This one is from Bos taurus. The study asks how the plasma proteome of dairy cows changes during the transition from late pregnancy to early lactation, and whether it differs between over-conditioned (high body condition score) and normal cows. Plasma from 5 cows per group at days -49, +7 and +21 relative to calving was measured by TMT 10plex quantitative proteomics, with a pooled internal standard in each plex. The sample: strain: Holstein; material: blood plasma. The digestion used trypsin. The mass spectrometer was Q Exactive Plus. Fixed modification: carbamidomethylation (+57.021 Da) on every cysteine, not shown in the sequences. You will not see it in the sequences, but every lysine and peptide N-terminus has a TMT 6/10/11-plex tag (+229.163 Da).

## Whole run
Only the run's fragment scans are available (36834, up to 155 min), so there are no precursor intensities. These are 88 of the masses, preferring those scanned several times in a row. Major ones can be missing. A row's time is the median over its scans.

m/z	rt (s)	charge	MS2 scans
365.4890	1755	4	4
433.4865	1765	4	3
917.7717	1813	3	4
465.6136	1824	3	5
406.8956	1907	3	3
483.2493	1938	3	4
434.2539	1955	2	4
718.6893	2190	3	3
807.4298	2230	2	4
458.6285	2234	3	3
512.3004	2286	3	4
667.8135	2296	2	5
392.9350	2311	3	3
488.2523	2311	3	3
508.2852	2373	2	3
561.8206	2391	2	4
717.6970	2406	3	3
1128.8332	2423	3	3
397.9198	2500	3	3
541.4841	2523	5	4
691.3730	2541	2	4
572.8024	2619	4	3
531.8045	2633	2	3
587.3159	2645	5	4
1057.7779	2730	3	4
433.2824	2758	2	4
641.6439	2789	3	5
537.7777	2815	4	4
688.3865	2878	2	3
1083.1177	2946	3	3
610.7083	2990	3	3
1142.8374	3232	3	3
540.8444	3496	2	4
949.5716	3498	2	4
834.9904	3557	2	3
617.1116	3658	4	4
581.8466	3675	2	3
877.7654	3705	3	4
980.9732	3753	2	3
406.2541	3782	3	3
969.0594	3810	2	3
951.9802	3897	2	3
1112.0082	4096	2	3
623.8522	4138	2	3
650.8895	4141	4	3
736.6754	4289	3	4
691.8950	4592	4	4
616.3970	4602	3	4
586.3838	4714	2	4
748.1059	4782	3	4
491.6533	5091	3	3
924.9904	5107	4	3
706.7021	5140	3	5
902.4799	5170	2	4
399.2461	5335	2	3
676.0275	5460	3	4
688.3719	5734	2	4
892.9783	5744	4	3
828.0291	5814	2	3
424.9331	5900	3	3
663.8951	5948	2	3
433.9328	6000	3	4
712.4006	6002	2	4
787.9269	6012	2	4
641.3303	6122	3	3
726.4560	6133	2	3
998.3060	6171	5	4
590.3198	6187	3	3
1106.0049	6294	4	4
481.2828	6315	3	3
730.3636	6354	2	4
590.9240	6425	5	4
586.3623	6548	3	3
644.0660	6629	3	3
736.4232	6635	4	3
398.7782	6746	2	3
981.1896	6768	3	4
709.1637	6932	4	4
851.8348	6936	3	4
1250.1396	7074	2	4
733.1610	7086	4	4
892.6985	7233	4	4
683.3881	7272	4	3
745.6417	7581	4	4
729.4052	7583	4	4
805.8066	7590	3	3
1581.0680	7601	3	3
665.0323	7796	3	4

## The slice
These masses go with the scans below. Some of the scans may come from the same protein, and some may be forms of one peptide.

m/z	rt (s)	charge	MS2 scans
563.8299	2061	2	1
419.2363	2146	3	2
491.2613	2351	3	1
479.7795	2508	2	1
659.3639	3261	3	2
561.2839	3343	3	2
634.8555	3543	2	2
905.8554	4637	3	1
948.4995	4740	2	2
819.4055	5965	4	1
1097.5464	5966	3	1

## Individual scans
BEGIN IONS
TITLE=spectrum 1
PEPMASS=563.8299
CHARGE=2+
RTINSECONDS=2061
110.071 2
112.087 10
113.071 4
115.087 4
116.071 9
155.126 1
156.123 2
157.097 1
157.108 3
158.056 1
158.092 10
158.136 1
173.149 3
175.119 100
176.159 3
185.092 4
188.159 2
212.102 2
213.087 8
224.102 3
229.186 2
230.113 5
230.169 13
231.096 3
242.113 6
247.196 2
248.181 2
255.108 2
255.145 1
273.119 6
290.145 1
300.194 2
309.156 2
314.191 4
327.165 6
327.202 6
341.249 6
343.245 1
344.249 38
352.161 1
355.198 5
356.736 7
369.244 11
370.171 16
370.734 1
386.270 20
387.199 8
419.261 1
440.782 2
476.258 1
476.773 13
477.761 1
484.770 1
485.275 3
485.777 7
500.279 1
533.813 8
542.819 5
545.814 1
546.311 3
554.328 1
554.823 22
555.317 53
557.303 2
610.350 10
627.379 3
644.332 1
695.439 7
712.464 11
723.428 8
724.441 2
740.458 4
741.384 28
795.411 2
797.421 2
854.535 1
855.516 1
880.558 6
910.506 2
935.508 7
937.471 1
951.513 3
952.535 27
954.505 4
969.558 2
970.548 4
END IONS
Best hit: RPSGIPDR (very high, 99%)
Matched peaks: 112.087 [Imm-R-NH3], 157.097 [internal-PS-CO], 157.108 [y1-H2O], 158.092 [y1-NH3], 175.119 [y1], 185.092 [internal-PS], 213.087 [internal-PD], 224.102 [internal-PSG-H2O], 230.169 [tag ion], 242.113 [internal-PSG], 273.119 [y2-NH3], 290.145 [y2], 314.191 [b4++], 355.198 [internal-PSGI], 370.171 [y3-NH3], 370.734 [b5++], 386.270 [b1], 387.199 [y3], 419.261 [b6++], 476.773 [b7++], 500.279 [y4], 554.823 [parent-H2O++], 555.317 [parent-NH3++], 557.303 [y5], 610.350 [b4-NH3], 627.379 [b4], 644.332 [y6], 712.464 [a5], 723.428 [b5-NH3], 740.458 [b5], 741.384 [y7], 935.508 [b7-NH3], 952.535 [b7]

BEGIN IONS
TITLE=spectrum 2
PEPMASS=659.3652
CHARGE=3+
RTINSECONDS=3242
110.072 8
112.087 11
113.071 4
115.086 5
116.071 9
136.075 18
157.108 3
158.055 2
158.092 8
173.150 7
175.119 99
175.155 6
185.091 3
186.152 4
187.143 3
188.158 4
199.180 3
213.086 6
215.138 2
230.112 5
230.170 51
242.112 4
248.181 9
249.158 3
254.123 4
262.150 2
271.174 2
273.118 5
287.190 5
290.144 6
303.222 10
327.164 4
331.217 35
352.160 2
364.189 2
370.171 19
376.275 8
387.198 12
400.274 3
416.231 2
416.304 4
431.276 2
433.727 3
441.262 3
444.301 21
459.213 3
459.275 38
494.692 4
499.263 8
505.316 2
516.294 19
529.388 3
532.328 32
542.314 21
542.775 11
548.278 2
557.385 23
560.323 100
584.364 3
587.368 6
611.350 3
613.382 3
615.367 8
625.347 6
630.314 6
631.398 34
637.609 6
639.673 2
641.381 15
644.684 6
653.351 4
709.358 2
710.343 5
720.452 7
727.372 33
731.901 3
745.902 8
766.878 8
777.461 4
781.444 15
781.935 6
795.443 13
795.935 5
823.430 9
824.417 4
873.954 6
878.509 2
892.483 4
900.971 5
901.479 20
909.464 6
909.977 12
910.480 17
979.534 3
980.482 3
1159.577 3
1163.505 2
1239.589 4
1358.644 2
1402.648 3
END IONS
Best hit: TIIYGTTNRPSGVPDR (very high, 99%)
Matched peaks: 112.087 [Imm-R-NH3], 136.075 [Imm-Y], 157.108 [y1-H2O], 158.092 [y1-NH3], 175.119 [y1], 185.091 [internal-PS], 213.086 [internal-PD], 230.170 [tag ion], 242.112 [internal-PSG], 273.118 [y2-NH3], 290.144 [y2], 303.222 [a1], 331.217 [b1], 364.189 [y7++], 370.171 [y3-NH3], 387.198 [y3], 416.304 [a2], 433.727 [y8-NH3++], 444.301 [b2], 499.263 [y9++], 529.388 [a3], 557.385 [b3], 625.347 [b9++], 630.314 [y6], 653.351 [parent-H2O+++], 709.358 [y7-H2O], 710.343 [y13++], 720.452 [b4], 727.372 [y7], 745.902 [b12++], 777.461 [b5], 795.443 [b13++], 823.430 [y15++], 878.509 [b6], 892.483 [b15-H2O++], 901.479 [b15++], 980.482 [y9-NH3], 1239.589 [y12-NH3], 1402.648 [y13-NH3]

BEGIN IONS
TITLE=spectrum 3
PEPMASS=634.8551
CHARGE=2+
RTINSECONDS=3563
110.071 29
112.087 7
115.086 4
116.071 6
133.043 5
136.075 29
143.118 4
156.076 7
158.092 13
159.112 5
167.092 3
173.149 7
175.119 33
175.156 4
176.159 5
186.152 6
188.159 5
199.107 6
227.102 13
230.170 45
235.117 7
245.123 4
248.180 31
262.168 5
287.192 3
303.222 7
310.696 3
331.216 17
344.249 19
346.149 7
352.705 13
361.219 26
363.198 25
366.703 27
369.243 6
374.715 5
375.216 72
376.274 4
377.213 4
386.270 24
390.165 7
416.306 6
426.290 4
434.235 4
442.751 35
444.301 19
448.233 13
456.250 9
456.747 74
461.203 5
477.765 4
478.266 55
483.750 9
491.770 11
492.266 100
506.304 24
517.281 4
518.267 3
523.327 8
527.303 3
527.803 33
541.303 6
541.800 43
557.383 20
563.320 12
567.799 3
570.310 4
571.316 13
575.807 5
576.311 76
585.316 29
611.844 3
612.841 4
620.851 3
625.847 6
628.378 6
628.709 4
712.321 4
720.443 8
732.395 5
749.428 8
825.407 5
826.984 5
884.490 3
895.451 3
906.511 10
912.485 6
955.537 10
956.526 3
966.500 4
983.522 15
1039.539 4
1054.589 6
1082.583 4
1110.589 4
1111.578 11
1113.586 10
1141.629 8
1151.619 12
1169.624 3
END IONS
Best hit: no reliable match

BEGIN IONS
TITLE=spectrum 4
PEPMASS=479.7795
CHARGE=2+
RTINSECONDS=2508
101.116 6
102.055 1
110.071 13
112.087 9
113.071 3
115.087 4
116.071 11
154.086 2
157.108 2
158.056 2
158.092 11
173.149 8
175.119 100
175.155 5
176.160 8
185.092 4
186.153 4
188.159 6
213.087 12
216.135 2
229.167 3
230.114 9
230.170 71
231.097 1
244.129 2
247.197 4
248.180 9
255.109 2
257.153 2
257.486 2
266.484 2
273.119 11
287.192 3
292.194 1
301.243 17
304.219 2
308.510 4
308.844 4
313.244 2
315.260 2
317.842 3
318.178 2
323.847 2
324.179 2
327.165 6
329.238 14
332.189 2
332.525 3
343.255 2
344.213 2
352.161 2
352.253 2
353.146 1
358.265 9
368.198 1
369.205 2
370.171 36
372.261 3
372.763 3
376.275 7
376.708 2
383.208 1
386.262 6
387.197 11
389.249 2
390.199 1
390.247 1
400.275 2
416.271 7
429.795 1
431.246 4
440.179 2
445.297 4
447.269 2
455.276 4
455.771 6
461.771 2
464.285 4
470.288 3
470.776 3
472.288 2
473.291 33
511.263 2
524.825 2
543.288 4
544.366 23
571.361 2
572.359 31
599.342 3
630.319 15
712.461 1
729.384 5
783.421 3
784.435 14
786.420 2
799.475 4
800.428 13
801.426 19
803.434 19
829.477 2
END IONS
Best hit: VSGVPDR (high, 95%)
Matched peaks: 112.087 [Imm-R-NH3], 157.108 [y1-H2O], 158.092 [y1-NH3], 175.119 [y1], 185.092 [internal-PD-CO], 213.087 [internal-PD], 230.170 [tag ion], 244.129 [internal-SGV], 273.119 [y2-NH3], 301.243 [a1], 329.238 [b1], 370.171 [y3-NH3], 387.197 [y3], 416.271 [b2], 445.297 [a3], 455.276 [b3-H2O], 470.776 [parent-H2O++], 473.291 [b3], 543.288 [y5], 544.366 [a4], 572.359 [b4], 630.319 [y6], 784.435 [b6]

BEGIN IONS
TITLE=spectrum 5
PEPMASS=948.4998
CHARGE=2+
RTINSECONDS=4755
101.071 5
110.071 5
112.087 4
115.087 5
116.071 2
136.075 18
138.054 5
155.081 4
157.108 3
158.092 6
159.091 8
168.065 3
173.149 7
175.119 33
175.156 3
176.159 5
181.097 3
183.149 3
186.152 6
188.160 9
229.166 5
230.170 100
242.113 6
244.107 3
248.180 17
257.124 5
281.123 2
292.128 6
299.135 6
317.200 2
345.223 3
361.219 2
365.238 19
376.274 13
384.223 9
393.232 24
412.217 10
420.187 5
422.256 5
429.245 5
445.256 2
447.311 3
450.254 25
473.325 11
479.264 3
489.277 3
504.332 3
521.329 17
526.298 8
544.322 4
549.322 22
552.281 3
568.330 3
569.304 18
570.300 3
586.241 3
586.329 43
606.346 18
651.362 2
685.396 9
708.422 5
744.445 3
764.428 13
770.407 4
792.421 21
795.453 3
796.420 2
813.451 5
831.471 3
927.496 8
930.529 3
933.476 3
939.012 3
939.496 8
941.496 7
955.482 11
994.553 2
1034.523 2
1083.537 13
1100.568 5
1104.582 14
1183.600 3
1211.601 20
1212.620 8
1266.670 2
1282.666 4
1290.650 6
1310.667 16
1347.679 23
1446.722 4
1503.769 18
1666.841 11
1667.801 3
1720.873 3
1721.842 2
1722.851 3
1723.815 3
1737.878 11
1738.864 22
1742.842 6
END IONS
Best hit: YGVGWYQQVPGSGLR (very high, 99%)
Matched peaks: 101.071 [Imm-Q], 112.087 [Imm-R-NH3], 136.075 [Imm-Y], 155.081 [internal-PG], 157.108 [y1-H2O], 158.092 [y1-NH3], 159.091 [Imm-W], 175.119 [y1], 230.170 [tag ion], 242.113 [internal-PGS], 244.107 [internal-GW], 257.124 [internal-QQ], 292.128 [internal-YQ], 299.135 [internal-PGSG], 345.223 [y3], 365.238 [a1], 393.232 [b1], 412.217 [internal-PGSGL], 420.187 [internal-YQQ], 422.256 [a2], 450.254 [b2], 489.277 [y5], 521.329 [a3], 549.322 [b3], 569.304 [y6-NH3], 586.329 [y6], 606.346 [b4], 685.396 [y7], 764.428 [a5], 792.421 [b5], 795.453 [y8-H2O], 796.420 [y8-NH3], 813.451 [y8], 927.496 [a6], 939.496 [parent-H2O++], 955.482 [b6], 1083.537 [b7], 1104.582 [y10], 1183.600 [a8], 1211.601 [b8], 1282.666 [a9], 1290.650 [y11], 1310.667 [b9], 1347.679 [y12], 1503.769 [y14]

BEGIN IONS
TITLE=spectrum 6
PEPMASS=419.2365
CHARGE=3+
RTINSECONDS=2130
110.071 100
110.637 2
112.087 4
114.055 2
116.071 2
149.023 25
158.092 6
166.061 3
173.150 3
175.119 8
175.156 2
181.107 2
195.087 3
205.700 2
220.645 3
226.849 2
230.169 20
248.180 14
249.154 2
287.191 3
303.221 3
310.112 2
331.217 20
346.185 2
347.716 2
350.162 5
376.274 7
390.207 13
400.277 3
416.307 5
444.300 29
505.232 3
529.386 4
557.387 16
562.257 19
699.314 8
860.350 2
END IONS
Best hit: TLIYGDTSR via the M+1 peak (high, 95%)
Matched peaks: 112.087 [Imm-R-NH3], 158.092 [y1-NH3], 175.119 [y1], 230.169 [tag ion], 303.221 [a1], 331.217 [b1], 416.307 [a2], 444.300 [b2], 529.386 [a3], 557.387 [b3]

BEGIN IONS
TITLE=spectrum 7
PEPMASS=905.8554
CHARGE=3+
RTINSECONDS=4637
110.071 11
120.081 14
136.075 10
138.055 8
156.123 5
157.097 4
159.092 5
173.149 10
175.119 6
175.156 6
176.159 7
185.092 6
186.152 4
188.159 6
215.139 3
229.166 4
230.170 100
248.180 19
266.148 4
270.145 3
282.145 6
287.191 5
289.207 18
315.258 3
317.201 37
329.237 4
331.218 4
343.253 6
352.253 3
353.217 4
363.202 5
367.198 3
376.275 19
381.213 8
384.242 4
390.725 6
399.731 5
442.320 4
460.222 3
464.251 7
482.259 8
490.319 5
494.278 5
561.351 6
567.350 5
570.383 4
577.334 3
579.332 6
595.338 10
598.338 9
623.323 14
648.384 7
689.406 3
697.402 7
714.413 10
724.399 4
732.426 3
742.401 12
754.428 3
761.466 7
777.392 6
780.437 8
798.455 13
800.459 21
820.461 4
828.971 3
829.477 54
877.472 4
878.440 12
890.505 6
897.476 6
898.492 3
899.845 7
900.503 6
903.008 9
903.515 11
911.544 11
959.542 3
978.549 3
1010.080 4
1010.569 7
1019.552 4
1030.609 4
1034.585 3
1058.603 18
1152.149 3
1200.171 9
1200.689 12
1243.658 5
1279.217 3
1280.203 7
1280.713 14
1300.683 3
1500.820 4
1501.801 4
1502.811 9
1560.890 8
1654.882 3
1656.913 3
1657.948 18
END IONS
Best hit: SPPSVTLFPPSKEELSANK (very high, 99%)
Matched peaks: 120.081 [Imm-F], 230.170 [tag ion], 282.145 [internal-PPS], 289.207 [a1], 317.201 [b1], 376.275 [y1], 381.213 [internal-PPSV], 482.259 [internal-PPSVT], 490.319 [y2], 561.351 [y3], 595.338 [internal-PPSVTL], 598.338 [b4], 648.384 [y4], 697.402 [b5], 732.426 [y9++], 761.466 [y5], 780.437 [b6-H2O], 798.455 [b6], 800.459 [y18+++], 820.461 [y11-H2O++], 829.477 [y11++], 890.505 [y6], 899.845 [parent-H2O+++], 903.008 [y12++], 903.515 [y12++ isotope], 911.544 [b7], 959.542 [y13++], 1010.080 [y14++], 1019.552 [y7], 1030.609 [a8], 1034.585 [b15++], 1058.603 [b8], 1200.171 [y18++], 1560.890 [y10], 1657.948 [y11]

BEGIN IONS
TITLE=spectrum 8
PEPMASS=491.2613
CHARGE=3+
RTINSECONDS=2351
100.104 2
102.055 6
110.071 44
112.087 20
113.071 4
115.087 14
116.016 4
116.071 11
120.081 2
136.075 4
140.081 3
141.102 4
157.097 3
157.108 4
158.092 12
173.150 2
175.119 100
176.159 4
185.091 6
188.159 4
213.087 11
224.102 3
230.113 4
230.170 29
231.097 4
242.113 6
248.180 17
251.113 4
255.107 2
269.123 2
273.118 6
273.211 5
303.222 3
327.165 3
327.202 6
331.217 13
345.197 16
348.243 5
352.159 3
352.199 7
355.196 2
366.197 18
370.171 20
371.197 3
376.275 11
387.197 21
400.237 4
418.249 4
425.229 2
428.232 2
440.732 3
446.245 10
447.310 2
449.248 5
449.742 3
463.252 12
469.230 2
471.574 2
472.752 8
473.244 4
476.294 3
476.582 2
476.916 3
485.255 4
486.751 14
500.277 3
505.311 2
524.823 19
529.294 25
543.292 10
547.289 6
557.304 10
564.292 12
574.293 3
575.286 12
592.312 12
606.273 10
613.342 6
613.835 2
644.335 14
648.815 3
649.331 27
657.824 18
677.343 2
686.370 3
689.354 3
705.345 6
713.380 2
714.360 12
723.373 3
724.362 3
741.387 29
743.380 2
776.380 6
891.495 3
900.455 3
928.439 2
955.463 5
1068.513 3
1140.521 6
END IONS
Best hit: DSE[Methyl]RPSGIPDR (very low, 35%) or something unlisted (moderate, 65%)
Matched peaks: 112.087 [Imm-R-NH3], 157.097 [internal-PS-CO], 157.108 [y1-H2O], 158.092 [y1-NH3], 175.119 [y1], 185.091 [internal-PS], 213.087 [internal-PD], 224.102 [internal-PSG-H2O], 230.170 [tag ion], 231.097 [internal-SE[Methyl]], 242.113 [internal-PSG], 273.118 [y2-NH3], 345.197 [b1], 355.196 [internal-PSGI], 366.197 [b4++], 370.171 [y3-NH3], 371.197 [y7++], 387.197 [y3], 440.732 [y8-NH3++], 449.248 [y8++], 485.255 [parent-H2O+++], 486.751 [b7++], 500.277 [y4], 543.292 [b8++], 547.289 [a3], 557.304 [y5], 564.292 [y10++], 575.286 [b3], 644.335 [y6], 649.331 [b10++], 713.380 [b4-H2O], 714.360 [b4-NH3], 723.373 [y7-H2O], 724.362 [y7-NH3], 741.387 [y7], 955.463 [b7-NH3]

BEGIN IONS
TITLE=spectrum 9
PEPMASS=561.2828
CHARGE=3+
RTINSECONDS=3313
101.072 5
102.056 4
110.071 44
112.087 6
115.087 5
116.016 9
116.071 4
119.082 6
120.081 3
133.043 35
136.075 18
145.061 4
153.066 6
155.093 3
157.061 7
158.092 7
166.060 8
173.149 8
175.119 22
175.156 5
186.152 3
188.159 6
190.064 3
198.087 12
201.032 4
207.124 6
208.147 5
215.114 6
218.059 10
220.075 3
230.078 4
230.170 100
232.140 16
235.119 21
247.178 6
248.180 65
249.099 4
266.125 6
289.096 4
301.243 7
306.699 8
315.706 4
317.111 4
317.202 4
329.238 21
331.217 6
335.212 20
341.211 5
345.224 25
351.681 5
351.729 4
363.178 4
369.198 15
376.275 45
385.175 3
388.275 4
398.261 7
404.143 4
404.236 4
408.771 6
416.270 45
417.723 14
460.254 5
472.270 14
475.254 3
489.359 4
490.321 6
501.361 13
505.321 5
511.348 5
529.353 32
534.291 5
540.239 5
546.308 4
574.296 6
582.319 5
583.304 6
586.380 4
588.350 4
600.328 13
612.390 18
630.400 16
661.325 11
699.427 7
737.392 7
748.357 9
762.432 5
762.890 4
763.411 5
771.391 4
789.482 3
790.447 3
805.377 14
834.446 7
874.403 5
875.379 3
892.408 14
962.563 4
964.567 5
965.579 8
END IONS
Best hit: VSITCSGSSNN[Deamidated]IGR (high, 95%)
Matched peaks: 112.087 [Imm-R-NH3], 133.043 [Imm-C(cam)], 158.092 [y1-NH3], 175.119 [y1], 215.114 [y2-NH3], 230.170 [tag ion], 232.140 [y2], 301.243 [a1], 317.111 [internal-SNN[Deamidated]], 329.238 [b1], 345.224 [y3], 388.275 [a2], 398.261 [b2-H2O], 404.143 [internal-SSNN[Deamidated]], 416.270 [b2], 460.254 [y4], 501.361 [a3], 511.348 [b3-H2O], 529.353 [b3], 574.296 [y5], 612.390 [b4-H2O], 630.400 [b4], 661.325 [y6], 748.357 [y7], 805.377 [y8], 874.403 [y9-H2O], 875.379 [y9-NH3], 892.408 [y9]

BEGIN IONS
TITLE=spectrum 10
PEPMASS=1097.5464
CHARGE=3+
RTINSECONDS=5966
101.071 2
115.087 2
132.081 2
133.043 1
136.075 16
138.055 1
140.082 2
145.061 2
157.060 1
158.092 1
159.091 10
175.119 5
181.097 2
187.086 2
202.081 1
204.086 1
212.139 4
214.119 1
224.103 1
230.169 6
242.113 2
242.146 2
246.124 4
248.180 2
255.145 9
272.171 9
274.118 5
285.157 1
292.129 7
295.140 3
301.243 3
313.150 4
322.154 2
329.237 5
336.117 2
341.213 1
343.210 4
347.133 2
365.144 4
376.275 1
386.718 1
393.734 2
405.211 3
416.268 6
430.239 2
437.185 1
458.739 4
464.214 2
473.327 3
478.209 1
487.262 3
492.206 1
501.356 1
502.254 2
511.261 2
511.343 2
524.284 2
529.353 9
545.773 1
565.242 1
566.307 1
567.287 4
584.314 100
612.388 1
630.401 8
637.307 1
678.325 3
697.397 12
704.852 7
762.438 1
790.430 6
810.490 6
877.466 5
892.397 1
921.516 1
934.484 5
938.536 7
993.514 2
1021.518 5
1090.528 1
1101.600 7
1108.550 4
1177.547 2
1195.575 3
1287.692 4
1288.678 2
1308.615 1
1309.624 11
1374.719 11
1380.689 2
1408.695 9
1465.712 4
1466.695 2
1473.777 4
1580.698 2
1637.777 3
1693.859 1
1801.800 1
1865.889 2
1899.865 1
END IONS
Best hit: VSITCSGSSSNIGTYTVGWYQQVPGSGLR (high, 90%)
Matched peaks: 101.071 [Imm-Q], 133.043 [Imm-C(cam)], 136.075 [Imm-Y], 158.092 [y1-NH3], 159.091 [Imm-W], 175.119 [y1], 202.081 [internal-GSG], 224.103 [internal-PGS-H2O], 230.169 [tag ion], 242.113 [internal-PGS], 285.157 [y6-NH3++], 301.243 [a1], 329.237 [b1], 416.268 [b2], 478.209 [internal-WYQ], 501.356 [a3], 511.343 [b3-H2O], 529.353 [b3], 612.388 [b4-H2O], 630.401 [b4], 762.438 [a5], 790.430 [b5], 877.466 [b6], 934.484 [b7], 1021.518 [b8], 1090.528 [b9-H2O], 1108.550 [b9], 1195.575 [b10], 1309.624 [b11]

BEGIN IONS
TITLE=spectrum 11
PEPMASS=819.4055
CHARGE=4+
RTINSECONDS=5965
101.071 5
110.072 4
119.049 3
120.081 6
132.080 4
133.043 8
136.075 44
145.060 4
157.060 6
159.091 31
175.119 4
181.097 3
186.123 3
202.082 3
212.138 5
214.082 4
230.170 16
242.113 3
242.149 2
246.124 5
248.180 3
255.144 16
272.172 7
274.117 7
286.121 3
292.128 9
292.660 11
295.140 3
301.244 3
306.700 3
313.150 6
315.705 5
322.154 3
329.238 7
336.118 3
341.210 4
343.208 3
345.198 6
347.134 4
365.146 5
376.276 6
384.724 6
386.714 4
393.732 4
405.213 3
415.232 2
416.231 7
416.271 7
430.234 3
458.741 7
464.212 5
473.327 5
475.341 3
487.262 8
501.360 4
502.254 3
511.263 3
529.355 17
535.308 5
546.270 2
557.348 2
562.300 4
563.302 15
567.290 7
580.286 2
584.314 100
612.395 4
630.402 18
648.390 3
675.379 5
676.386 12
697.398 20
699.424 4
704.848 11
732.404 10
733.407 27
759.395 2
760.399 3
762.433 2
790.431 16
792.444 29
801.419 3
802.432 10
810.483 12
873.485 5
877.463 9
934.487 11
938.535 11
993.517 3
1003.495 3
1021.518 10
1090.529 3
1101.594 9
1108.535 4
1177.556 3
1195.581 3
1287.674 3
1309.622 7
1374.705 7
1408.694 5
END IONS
Best hit: VSITCSGSSSNVGN[Deamidated]GYVSWYQLIPGSAPR via the M+1 peak (high, 90%)
Matched peaks: 101.071 [Imm-Q], 133.043 [Imm-C(cam)], 136.075 [Imm-Y], 145.060 [internal-SG], 159.091 [Imm-W], 175.119 [y1], 202.082 [internal-SN], 230.170 [tag ion], 242.113 [internal-PGS], 242.149 [internal-QL], 246.124 [internal-SW-CO], 255.144 [y2-NH3], 272.172 [y2], 274.117 [internal-SW], 292.128 [internal-YQ], 292.660 [y6++], 301.244 [a1], 313.150 [internal-PGSA], 329.238 [b1], 336.118 [internal-N[Deamidated]GY], 343.208 [y3], 405.213 [internal-YQL], 416.271 [b2], 430.234 [y4], 487.262 [y5], 501.360 [a3], 529.355 [b3], 567.290 [y6-NH3], 584.314 [y6], 612.395 [b4-H2O], 630.402 [b4], 697.398 [y7], 762.433 [a5], 790.431 [b5], 810.483 [y8], 877.463 [b6], 934.487 [b7], 938.535 [y9], 993.517 [a8], 1003.495 [b8-H2O], 1021.518 [b8], 1090.529 [b9-H2O], 1101.594 [y10], 1108.535 [b9], 1177.556 [b10-H2O], 1195.581 [b10], 1287.674 [y11], 1309.622 [b11], 1374.705 [y12], 1408.694 [b12]

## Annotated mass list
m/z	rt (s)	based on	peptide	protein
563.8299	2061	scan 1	RPSGIPDR	a variant or close relative of IGL@
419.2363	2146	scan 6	TLIYGDTSR via the M+1 peak	a variant or close relative of IGL@
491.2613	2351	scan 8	DSE[Methyl]RPSGIPDR (only a guess)	a variant or close relative of IGL@, if the peptide is right
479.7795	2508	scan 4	VSGVPDR	a variant or close relative of IGL@
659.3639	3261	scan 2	TIIYGTTNRPSGVPDR	a variant or close relative of IGL@
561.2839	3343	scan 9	VSITCSGSSNN[Deamidated]IGR	a variant or close relative of IGL@
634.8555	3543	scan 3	unknown	-
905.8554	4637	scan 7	SPPSVTLFPPSKEELSANK	a variant or close relative of IGL@
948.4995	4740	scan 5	YGVGWYQQVPGSGLR	a variant or close relative of IGL@
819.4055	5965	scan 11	VSITCSGSSSNVGN[Deamidated]GYVSWYQLIPGSAPR via the M+1 peak	a variant or close relative of IGL@
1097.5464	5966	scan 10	VSITCSGSSSNIGTYTVGWYQQVPGSGLR	a variant or close relative of IGL@

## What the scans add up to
- Scans 1, 2, 4, 5, 6, 7, 9, 10 and 11: 9 peptides of Immunoglobulin light chain, lambda gene cluster (IGL@, Q1RMN8) or of its close relatives. Scan 8 may belong here too.